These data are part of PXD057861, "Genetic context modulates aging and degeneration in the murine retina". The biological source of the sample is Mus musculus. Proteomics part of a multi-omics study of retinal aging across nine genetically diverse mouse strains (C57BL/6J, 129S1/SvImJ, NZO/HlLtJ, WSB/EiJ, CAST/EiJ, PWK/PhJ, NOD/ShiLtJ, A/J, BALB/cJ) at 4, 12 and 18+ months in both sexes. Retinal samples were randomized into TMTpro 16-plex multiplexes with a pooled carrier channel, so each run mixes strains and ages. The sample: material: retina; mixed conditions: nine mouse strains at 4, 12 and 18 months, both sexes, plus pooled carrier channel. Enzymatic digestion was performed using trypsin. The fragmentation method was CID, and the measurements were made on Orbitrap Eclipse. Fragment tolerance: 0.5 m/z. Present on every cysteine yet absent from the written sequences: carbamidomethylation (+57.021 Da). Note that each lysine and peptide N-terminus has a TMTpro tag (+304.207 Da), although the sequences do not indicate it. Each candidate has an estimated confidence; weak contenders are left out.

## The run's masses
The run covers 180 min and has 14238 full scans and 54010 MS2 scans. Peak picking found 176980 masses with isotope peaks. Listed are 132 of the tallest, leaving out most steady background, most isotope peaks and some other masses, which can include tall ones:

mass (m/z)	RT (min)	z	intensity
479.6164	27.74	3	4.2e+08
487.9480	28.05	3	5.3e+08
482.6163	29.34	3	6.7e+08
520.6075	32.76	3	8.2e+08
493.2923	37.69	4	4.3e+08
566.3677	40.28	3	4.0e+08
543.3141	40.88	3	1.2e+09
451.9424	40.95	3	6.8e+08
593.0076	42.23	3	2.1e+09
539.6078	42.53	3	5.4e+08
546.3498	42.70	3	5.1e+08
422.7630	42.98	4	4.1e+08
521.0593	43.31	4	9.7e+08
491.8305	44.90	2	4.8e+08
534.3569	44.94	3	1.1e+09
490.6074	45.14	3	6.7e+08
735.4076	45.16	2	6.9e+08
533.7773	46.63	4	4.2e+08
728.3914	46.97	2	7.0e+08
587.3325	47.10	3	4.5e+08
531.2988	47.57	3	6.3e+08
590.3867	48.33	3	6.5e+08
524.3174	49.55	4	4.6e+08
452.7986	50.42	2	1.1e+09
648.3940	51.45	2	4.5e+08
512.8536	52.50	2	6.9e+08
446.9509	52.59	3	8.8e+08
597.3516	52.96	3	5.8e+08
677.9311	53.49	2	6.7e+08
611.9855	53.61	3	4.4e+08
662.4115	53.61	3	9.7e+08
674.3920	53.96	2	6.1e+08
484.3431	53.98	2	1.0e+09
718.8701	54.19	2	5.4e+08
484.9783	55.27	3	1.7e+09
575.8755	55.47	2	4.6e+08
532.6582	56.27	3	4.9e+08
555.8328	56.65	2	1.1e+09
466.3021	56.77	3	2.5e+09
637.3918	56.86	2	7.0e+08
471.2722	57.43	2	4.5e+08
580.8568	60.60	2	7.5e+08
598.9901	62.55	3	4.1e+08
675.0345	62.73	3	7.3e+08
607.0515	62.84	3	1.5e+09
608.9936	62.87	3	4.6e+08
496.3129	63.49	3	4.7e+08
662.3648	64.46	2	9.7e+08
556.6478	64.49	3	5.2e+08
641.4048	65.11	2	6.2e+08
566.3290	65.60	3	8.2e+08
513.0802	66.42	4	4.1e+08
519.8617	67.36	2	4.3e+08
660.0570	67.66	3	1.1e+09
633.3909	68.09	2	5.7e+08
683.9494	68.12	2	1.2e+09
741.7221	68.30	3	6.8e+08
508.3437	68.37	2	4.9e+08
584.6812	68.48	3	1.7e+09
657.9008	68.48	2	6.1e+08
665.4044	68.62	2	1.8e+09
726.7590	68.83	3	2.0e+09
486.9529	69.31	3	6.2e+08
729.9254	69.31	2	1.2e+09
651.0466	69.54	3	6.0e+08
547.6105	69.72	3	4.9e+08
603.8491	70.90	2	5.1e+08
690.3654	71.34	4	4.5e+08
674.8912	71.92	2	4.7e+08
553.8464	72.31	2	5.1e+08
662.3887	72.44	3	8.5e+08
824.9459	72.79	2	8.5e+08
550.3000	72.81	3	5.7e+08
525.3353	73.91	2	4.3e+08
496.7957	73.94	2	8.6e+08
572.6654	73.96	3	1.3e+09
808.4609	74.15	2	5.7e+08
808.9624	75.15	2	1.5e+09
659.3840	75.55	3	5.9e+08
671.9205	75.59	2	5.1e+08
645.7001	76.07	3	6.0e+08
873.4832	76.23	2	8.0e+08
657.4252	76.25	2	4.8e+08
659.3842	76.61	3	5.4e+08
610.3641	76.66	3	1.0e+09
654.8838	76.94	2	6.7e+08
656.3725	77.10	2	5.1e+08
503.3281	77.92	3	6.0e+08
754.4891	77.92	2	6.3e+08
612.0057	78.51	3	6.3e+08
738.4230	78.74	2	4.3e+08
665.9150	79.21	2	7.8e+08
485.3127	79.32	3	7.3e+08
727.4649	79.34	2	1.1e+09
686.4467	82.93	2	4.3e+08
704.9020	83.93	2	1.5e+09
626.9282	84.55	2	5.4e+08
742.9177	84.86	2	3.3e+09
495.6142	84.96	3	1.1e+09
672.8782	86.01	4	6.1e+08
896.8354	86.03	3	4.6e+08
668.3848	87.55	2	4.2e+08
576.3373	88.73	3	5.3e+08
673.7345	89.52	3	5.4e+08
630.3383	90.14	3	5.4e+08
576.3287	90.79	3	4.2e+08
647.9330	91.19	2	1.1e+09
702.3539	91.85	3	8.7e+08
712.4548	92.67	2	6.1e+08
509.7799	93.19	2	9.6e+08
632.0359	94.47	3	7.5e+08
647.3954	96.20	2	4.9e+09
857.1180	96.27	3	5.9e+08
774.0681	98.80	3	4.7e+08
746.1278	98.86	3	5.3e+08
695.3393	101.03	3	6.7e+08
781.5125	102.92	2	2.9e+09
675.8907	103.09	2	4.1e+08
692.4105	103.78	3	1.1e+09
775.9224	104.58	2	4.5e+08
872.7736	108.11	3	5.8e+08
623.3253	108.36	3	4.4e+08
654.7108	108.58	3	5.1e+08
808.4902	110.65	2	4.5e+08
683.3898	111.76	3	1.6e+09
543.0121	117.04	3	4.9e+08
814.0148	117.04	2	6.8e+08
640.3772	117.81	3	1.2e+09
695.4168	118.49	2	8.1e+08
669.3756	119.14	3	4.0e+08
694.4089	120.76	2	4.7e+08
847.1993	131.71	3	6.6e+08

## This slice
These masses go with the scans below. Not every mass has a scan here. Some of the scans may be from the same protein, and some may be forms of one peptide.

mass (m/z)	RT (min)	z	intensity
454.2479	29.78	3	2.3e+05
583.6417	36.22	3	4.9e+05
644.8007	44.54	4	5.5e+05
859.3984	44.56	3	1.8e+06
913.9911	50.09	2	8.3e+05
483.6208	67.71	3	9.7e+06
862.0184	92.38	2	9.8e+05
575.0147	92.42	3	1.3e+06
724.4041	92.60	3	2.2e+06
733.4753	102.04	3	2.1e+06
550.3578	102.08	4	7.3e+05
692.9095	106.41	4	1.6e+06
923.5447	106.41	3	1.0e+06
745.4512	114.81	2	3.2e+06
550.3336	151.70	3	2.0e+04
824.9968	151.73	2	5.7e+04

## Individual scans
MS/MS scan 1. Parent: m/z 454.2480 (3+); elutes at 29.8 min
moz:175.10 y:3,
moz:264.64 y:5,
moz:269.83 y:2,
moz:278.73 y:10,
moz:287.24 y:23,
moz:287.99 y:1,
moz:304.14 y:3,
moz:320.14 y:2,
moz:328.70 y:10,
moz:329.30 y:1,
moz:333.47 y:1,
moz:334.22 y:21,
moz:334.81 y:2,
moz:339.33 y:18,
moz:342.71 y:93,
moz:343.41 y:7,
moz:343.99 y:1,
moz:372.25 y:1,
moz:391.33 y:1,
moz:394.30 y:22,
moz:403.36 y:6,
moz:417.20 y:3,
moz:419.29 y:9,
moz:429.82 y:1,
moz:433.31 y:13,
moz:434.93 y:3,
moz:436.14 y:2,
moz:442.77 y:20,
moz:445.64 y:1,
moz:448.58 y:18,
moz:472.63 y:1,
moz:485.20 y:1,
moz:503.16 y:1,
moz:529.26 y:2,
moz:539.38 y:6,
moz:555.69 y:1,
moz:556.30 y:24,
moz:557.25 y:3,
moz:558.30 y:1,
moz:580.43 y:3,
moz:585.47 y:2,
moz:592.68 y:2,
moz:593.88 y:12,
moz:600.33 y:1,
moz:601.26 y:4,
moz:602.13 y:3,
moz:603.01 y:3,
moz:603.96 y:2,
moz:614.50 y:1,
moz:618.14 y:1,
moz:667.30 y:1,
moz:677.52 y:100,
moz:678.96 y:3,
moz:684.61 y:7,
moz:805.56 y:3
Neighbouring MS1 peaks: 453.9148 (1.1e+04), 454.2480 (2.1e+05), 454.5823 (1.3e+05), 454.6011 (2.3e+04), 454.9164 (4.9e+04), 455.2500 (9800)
Explained peaks:
m/z 175.10: y1
m/z 278.73: b2++
m/z 287.24: y2-NH3
m/z 304.14: y2
m/z 339.33: y5++
m/z 342.71: b3++
m/z 394.30: y6-H2O++
m/z 403.36: y6++
m/z 417.20: y3
m/z 419.29: b1
m/z 448.58: parent-H2O+++
m/z 539.38: b2-NH3
m/z 556.30: b2
m/z 557.25: b2 isotope
m/z 580.43: y4
m/z 593.88: b7++
m/z 677.52: y5
m/z 684.61: b3
m/z 805.56: y6
Leading candidate: NHQPYLER
Match confidence: high

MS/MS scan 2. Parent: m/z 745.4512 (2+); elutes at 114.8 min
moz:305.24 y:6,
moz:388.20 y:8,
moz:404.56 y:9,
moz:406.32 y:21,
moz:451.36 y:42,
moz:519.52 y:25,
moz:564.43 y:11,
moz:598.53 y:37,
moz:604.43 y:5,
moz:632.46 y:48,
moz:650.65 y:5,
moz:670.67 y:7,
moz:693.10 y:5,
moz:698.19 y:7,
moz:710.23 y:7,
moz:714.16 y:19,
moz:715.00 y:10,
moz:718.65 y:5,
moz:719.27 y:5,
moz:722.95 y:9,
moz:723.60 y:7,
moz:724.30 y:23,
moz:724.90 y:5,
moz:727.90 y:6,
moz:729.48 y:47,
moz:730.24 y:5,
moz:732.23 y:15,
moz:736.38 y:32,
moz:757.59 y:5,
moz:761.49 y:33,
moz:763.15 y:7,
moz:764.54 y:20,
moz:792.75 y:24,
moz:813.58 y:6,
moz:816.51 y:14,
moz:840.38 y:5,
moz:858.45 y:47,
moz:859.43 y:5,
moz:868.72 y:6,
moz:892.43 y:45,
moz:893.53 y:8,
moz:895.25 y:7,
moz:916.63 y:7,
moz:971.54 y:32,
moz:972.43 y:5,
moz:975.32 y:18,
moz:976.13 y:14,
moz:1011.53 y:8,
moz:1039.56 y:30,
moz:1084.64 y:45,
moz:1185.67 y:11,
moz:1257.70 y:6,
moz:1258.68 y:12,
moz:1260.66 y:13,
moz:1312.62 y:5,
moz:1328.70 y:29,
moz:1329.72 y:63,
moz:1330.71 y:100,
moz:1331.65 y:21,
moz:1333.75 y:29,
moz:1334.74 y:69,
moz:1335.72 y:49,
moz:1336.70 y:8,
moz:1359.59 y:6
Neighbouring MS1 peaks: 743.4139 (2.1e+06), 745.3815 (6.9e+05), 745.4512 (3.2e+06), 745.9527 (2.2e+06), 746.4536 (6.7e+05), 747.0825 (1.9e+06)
Explained peaks:
m/z 406.32: b1
m/z 451.36: y1
m/z 519.52: b2
m/z 598.53: y2
m/z 604.43: a3
m/z 632.46: b3
m/z 729.48: y3
m/z 736.38: parent-H2O++
m/z 761.49: b4
m/z 858.45: y4
m/z 859.43: y4 isotope
m/z 892.43: b5
m/z 893.53: b5 isotope
m/z 971.54: y5
m/z 972.43: y5 isotope
m/z 1011.53: a6
m/z 1039.56: b6
m/z 1084.64: y6
Leading candidate: TLLEMFK
Match confidence: high

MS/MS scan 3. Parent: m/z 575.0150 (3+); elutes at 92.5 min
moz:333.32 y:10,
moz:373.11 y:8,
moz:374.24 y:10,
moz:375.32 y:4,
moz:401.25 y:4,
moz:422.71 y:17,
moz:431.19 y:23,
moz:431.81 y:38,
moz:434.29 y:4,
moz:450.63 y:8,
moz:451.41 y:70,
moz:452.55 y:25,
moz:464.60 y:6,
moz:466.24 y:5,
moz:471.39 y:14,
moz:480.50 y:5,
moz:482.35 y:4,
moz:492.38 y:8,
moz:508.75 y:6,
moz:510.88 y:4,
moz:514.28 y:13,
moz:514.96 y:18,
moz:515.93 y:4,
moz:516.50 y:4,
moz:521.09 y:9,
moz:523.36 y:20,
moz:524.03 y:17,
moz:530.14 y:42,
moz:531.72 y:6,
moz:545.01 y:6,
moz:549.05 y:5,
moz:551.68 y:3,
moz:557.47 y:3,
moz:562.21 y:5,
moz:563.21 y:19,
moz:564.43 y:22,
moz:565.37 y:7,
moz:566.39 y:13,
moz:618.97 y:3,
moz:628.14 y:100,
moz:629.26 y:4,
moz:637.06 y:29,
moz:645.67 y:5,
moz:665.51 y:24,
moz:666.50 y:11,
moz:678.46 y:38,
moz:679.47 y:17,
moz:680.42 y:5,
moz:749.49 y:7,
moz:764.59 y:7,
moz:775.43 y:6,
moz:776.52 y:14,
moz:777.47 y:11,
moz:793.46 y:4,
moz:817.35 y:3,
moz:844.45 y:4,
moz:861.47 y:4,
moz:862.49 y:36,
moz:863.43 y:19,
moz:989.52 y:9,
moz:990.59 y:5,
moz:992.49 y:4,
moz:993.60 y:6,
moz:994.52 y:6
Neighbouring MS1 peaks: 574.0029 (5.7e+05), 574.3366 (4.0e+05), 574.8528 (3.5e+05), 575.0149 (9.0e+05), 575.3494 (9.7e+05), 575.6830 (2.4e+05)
Explained peaks:
m/z 333.32: y3++
m/z 431.19: y5++
m/z 451.41: y1
m/z 452.55: y1 isotope
m/z 471.39: b6-H2O++
m/z 523.36: y7++
m/z 530.14: b7++
m/z 564.43: y2
m/z 565.37: y2 isotope
m/z 628.14: b9-H2O++
m/z 637.06: b9++
m/z 665.51: y3
m/z 666.50: y3 isotope
m/z 678.46: b3
m/z 679.47: b3 isotope
m/z 764.59: y4
m/z 775.43: b4
m/z 862.49: b5
m/z 863.43: b5 isotope
Leading candidate: EPFPSPVTIK
Match confidence: high

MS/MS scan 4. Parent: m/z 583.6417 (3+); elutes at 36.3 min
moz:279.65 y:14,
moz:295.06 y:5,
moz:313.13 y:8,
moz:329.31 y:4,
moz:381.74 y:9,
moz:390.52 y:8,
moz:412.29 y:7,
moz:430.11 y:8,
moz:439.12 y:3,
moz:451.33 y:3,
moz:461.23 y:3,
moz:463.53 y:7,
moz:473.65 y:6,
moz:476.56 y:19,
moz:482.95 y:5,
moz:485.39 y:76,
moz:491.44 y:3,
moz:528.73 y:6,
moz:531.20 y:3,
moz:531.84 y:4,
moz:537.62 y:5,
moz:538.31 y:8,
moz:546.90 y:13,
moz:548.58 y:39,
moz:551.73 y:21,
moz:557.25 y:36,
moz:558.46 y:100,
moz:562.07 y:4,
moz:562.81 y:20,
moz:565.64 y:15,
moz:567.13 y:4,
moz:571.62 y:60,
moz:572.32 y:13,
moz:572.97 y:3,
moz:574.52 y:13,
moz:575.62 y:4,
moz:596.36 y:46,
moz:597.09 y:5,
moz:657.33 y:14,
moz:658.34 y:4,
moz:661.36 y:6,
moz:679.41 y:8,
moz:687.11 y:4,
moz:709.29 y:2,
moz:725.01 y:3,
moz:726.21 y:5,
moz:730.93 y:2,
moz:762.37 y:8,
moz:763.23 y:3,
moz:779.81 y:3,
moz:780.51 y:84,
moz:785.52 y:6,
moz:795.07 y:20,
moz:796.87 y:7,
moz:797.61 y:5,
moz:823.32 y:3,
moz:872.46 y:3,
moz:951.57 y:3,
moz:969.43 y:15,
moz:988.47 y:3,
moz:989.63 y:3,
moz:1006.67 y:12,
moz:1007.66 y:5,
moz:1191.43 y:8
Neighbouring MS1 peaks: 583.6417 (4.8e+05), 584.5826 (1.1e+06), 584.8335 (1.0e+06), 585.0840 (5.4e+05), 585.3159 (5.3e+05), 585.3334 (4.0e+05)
Explained peaks:
m/z 279.65: y6++
m/z 329.31: y7++
m/z 461.23: y5
m/z 476.56: y10-H2O++ or y10-NH3++
m/z 482.95: b7++
m/z 485.39: y10++
m/z 491.44: b2
m/z 546.90: b8++
m/z 558.46: y6
m/z 574.52: b3-H2O
m/z 575.62: b3-H2O isotope
m/z 596.36: b9++
m/z 657.33: y7
m/z 661.36: b4-H2O
m/z 679.41: b4
m/z 762.37: b5-H2O
m/z 763.23: b5-H2O isotope
m/z 780.51: b5
m/z 785.52: y8
m/z 872.46: y9
m/z 969.43: y10
Leading candidate: EGTSTPSQVPAGGTR
Match confidence: high

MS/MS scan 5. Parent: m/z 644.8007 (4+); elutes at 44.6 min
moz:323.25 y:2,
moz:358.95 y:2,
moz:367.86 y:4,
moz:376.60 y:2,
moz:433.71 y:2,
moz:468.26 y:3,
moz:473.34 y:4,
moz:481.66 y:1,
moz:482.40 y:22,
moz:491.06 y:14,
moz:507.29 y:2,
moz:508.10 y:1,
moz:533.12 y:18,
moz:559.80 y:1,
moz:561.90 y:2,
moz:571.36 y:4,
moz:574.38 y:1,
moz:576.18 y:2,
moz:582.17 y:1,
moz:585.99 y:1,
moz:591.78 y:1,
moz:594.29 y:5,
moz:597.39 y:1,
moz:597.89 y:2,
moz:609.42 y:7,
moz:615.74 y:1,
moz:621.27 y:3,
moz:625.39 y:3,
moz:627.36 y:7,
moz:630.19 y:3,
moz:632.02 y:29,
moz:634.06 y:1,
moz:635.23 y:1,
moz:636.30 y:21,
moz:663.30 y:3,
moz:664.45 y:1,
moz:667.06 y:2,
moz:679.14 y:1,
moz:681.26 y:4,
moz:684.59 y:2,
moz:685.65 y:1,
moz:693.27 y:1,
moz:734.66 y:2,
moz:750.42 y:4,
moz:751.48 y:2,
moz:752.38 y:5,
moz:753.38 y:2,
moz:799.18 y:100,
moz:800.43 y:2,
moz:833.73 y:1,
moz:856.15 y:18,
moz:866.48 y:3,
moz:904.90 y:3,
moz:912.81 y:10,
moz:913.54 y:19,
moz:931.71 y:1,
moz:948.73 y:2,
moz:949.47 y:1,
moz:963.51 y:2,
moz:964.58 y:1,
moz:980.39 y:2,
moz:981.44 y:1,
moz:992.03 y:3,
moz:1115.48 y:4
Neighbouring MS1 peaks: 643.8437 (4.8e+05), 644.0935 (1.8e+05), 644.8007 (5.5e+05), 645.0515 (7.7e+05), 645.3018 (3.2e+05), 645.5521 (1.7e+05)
Explained peaks:
m/z 491.06: b7++
m/z 533.12: y12+++
m/z 594.29: b3
m/z 663.30: b4-H2O
m/z 664.45: b4-H2O isotope
m/z 681.26: b4
m/z 750.42: y11++
m/z 752.38: b5
m/z 753.38: b5 isotope
m/z 799.18: y12++
m/z 856.15: y13++
m/z 866.48: b6
m/z 912.81: y14++
m/z 948.73: y15++
m/z 980.39: b7
m/z 981.44: b7 isotope
m/z 992.03: y16++
Leading candidate: TTSSANNPNLMYQDECDRR
Match confidence: high

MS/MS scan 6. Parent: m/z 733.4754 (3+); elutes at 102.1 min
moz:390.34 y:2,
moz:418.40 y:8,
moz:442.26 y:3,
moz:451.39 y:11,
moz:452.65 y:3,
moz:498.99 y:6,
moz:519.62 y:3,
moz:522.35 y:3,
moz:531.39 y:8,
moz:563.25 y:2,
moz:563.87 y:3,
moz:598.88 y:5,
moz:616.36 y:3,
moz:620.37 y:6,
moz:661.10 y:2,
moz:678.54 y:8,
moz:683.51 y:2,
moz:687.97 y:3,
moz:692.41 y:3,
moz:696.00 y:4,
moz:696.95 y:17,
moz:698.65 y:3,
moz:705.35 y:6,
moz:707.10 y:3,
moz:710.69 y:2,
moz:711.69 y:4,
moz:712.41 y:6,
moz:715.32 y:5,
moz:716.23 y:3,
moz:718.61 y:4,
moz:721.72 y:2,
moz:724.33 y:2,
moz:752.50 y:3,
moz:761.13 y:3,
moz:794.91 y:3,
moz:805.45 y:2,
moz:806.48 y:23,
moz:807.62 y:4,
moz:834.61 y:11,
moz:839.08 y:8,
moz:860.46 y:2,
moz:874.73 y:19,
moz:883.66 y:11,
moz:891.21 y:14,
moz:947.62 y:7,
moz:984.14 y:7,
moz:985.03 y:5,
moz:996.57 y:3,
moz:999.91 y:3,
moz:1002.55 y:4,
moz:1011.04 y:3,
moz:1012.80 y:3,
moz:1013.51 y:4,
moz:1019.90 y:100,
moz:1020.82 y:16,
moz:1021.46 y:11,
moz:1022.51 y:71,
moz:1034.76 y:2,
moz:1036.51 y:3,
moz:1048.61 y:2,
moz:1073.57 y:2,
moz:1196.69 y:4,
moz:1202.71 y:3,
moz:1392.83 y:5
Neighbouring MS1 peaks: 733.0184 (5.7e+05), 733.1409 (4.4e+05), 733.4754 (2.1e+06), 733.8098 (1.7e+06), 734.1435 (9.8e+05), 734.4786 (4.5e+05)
Explained peaks:
m/z 390.34: a1
m/z 418.40: b1
m/z 451.39: y1
m/z 531.39: b2
m/z 678.54: b3
m/z 696.95: y7++
m/z 761.13: y8++
m/z 806.48: b4
m/z 807.62: b4 isotope
m/z 834.61: y9++
m/z 874.73: b10++
m/z 883.66: y2
m/z 891.21: y10++
m/z 1002.55: b6
m/z 1073.57: b7
m/z 1196.69: y5
m/z 1202.71: b8
m/z 1392.83: y7
Leading candidate: LLFQPVAELKK
Match confidence: high

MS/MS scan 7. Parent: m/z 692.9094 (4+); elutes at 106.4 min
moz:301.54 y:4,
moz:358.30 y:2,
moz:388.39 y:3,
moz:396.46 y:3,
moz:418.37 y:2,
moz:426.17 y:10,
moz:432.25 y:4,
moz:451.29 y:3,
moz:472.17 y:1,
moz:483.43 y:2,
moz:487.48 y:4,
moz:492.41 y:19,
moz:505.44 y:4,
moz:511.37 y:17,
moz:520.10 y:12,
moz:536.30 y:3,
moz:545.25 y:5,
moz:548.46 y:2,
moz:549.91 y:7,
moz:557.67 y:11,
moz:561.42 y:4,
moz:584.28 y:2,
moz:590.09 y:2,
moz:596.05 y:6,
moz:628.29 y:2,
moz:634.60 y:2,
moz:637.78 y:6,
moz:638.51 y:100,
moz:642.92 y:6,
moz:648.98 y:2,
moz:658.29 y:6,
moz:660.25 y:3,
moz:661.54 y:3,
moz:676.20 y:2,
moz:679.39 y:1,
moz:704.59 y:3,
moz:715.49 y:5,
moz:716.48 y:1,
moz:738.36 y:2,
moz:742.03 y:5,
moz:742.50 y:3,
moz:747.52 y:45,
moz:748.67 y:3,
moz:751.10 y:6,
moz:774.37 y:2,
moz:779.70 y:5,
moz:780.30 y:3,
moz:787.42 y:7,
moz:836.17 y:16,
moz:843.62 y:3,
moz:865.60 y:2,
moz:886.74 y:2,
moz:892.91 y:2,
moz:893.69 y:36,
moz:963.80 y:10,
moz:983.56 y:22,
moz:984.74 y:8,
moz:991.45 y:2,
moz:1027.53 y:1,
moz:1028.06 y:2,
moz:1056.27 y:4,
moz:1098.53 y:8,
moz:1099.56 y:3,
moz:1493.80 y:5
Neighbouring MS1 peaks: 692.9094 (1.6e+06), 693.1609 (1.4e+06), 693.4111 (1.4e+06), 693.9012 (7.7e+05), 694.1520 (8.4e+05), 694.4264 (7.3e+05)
Explained peaks:
m/z 418.37: b1
m/z 432.25: y3
m/z 492.41: y8++
m/z 505.44: b2
m/z 545.25: y4
m/z 549.91: y9++
m/z 638.51: b6++
m/z 658.29: y5
m/z 715.49: b4
m/z 716.48: b4 isotope
m/z 747.52: y13++
m/z 751.10: b8++
m/z 779.70: b9++
m/z 787.42: y6
m/z 836.17: b10++
m/z 843.62: b5
m/z 893.69: b11++
m/z 963.80: y14++
m/z 983.56: y8
m/z 984.74: y8 isotope
m/z 1056.27: b14++
m/z 1098.53: y9
m/z 1099.56: y9 isotope
m/z 1493.80: y13
Leading candidate: ISPIQKPQGLDPVEILQER
Match confidence: high

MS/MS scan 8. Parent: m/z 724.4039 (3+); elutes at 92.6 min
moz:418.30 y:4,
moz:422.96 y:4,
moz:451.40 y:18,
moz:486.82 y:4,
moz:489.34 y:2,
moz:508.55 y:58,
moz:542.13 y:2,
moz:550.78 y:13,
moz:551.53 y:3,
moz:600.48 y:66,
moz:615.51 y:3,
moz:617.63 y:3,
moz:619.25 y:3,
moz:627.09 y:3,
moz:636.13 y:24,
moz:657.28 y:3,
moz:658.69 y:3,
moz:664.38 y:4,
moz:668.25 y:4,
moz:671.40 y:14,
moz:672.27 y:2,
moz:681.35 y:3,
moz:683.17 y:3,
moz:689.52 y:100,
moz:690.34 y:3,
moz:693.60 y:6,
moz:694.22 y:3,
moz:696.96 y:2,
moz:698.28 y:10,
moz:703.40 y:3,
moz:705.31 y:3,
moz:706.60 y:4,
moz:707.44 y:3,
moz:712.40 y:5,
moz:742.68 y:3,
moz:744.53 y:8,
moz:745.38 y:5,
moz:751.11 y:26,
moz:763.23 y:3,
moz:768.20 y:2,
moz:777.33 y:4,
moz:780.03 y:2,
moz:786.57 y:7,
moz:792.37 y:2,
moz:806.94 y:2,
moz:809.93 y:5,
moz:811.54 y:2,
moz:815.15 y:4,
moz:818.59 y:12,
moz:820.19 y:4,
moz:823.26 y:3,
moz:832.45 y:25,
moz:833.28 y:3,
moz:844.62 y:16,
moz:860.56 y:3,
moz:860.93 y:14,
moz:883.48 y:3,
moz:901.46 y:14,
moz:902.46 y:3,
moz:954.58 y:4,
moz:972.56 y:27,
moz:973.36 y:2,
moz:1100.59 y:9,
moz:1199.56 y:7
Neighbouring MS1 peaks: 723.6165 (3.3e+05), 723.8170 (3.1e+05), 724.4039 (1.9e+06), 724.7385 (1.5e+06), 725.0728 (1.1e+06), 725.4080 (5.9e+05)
Explained peaks:
m/z 418.30: b1
m/z 451.40: y1
m/z 489.34: b2
m/z 508.55: y2
m/z 550.78: b7++
m/z 600.48: y8++ or b8++
m/z 636.13: b9++
m/z 664.38: y9++
m/z 671.40: y3
m/z 672.27: y3 isotope
m/z 751.11: b11++
m/z 786.57: y4
m/z 832.45: b12++
m/z 844.62: b5
m/z 860.93: b13++
m/z 883.48: y5-H2O
m/z 901.46: y5
m/z 902.46: y5 isotope
m/z 972.56: y6 or b6
m/z 1100.59: b7
Leading candidate: LAQQVQQVADDYGK
Match confidence: high

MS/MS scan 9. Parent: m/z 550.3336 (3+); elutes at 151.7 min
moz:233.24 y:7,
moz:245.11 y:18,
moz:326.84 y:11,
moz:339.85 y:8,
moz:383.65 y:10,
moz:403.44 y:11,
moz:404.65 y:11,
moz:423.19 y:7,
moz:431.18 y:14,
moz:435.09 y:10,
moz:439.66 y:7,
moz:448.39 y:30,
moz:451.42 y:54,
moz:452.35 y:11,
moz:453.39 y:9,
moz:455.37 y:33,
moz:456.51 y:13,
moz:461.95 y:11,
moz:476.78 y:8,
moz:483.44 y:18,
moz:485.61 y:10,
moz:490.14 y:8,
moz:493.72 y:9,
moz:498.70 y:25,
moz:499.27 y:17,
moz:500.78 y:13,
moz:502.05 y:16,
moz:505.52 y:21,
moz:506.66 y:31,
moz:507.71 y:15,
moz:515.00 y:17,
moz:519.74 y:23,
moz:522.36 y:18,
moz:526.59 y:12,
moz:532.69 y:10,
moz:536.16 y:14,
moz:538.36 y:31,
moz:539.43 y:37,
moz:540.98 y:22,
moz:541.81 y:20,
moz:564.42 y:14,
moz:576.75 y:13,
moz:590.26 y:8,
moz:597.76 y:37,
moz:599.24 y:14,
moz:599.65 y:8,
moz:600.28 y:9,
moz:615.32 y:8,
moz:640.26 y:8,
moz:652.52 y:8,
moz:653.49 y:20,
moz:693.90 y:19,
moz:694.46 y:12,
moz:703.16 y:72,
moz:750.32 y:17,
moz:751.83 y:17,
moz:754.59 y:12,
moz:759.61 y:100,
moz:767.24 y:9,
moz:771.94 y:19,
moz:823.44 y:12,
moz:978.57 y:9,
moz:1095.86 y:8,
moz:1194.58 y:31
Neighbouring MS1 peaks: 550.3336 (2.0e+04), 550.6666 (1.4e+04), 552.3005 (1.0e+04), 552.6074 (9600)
Explained peaks:
m/z 245.11: y2
m/z 448.39: b5++
m/z 455.37: y4
m/z 456.51: y4 isotope
m/z 498.70: b6++
m/z 539.43: b2
m/z 597.76: b8++
m/z 652.52: b3
m/z 653.49: y6
m/z 693.90: b10-H2O++
m/z 703.16: b10++
m/z 754.59: y7
m/z 759.61: b11++
m/z 978.57: b6-H2O
m/z 1095.86: b7
m/z 1194.58: b8
Leading candidate: AYLDQTVVPILL
Match confidence: fairly high

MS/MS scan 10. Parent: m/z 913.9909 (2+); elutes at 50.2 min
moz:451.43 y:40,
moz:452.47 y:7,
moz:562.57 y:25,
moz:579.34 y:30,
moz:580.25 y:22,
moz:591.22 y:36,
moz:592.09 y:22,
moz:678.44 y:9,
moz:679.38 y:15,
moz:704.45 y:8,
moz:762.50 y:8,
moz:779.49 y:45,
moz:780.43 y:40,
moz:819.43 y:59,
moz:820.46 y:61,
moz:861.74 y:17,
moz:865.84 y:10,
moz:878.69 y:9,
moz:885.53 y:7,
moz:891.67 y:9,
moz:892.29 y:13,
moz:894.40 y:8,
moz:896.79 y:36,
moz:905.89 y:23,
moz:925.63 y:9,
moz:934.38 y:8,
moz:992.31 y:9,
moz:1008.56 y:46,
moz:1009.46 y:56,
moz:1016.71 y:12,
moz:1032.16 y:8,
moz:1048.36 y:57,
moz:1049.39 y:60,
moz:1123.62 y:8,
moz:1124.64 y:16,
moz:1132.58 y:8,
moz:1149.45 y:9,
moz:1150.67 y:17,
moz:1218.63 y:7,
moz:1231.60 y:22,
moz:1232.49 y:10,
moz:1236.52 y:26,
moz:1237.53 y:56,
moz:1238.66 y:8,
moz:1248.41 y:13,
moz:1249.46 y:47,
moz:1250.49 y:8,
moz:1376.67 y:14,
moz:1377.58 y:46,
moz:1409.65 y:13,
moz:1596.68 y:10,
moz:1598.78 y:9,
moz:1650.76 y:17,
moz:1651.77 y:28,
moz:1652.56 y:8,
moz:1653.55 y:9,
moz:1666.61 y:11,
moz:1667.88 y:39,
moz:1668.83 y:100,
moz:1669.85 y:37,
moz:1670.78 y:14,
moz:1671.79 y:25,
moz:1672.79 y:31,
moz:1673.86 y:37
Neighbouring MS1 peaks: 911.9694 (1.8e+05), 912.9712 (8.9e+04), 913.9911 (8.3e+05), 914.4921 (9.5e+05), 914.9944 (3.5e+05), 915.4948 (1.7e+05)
Explained peaks:
m/z 451.43: y1
m/z 452.47: y1 isotope
m/z 562.57: y7++
m/z 579.34: y2
m/z 591.22: b3
m/z 678.44: y3
m/z 704.45: b4
m/z 762.50: y4-NH3
m/z 779.49: y4
m/z 819.43: b5
m/z 894.40: y5
m/z 1008.56: y6
m/z 1048.36: b7
m/z 1123.62: y7
m/z 1132.58: b8-NH3
m/z 1149.45: b8
m/z 1218.63: y8-H2O
m/z 1231.60: b9-NH3
m/z 1232.49: b9-NH3 isotope
m/z 1236.52: y8
m/z 1376.67: b10
Leading candidate: NGDIDNDTVQK
Match confidence: high

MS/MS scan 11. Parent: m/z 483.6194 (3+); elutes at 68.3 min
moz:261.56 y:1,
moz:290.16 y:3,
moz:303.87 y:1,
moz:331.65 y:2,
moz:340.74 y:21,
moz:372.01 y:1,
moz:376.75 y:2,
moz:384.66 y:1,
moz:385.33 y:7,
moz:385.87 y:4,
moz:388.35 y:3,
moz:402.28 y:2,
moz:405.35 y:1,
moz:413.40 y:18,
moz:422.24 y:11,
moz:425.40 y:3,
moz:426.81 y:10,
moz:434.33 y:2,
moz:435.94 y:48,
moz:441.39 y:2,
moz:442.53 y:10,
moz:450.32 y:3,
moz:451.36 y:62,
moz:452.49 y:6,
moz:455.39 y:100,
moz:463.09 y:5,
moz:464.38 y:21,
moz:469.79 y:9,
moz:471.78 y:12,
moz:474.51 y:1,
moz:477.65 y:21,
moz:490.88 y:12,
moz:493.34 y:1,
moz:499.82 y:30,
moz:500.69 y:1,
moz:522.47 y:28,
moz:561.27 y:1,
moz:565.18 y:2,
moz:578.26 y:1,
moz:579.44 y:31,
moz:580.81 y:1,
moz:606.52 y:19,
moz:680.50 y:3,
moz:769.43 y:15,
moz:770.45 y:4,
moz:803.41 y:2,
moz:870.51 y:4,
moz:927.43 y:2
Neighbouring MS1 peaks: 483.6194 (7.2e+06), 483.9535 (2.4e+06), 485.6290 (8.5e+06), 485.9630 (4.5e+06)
Explained peaks:
m/z 290.16: y3++
m/z 340.74: y4++
m/z 385.33: b4++
m/z 413.40: y5-H2O++
m/z 422.24: y5++
m/z 426.81: b5-H2O++
m/z 434.33: y1-NH3
m/z 435.94: b5++
m/z 451.36: y1
m/z 452.49: y1 isotope
m/z 455.39: b6-H2O++
m/z 464.38: b6++
m/z 469.79: y6-H2O++
m/z 477.65: parent-H2O+++
m/z 490.88: b7-H2O++
m/z 499.82: b7++
m/z 522.47: y2
m/z 579.44: y3
m/z 606.52: b3
m/z 680.50: y4
m/z 769.43: b4
m/z 770.45: b4 isotope
m/z 870.51: b5
Leading candidate: MGIYTGAK
Match confidence: high

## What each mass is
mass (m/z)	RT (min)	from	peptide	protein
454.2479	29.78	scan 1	NHQPYLER	Ddx17
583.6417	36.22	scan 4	EGTSTPSQVPAGGTR	Samd11
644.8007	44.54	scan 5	TTSSANNPNLMYQDECDRR	Ddx17
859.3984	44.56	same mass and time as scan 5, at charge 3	TTSSANNPNLMYQDECDRR	Ddx17
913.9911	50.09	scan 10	NGDIDNDTVQK	Pfkp
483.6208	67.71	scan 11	MGIYTGAK	Pfkp
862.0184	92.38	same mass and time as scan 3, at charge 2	EPFPSPVTIK	Cacna2d1
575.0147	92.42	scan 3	EPFPSPVTIK	Cacna2d1
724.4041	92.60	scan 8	LAQQVQQVADDYGK	Ddx17
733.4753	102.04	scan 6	LLFQPVAELKK	Pfkp
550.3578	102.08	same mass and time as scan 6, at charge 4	LLFQPVAELKK	Pfkp
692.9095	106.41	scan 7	ISPIQKPQGLDPVEILQER	Smarca2
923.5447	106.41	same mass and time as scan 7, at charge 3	ISPIQKPQGLDPVEILQER	Smarca2
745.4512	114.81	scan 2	TLLEMFK	Tars1 (or a close relative)
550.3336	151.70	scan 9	AYLDQTVVPILL	Dpy30
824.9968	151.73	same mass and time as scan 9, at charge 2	AYLDQTVVPILL	Dpy30

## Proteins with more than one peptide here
- Scans 1, 5 and 8: 3 peptides of Probable ATP-dependent RNA helicase DDX17 (Ddx17, Q501J6). These scans cover residues 155-162, 177-190 and 490-508 of its 650 residues.
- Scans 6, 10 and 11: 3 peptides of ATP-dependent 6-phosphofructokinase, platelet type (Pfkp, Q9WUA3). These scans cover residues 48-55, 150-160 and 726-736 of its 784 residues.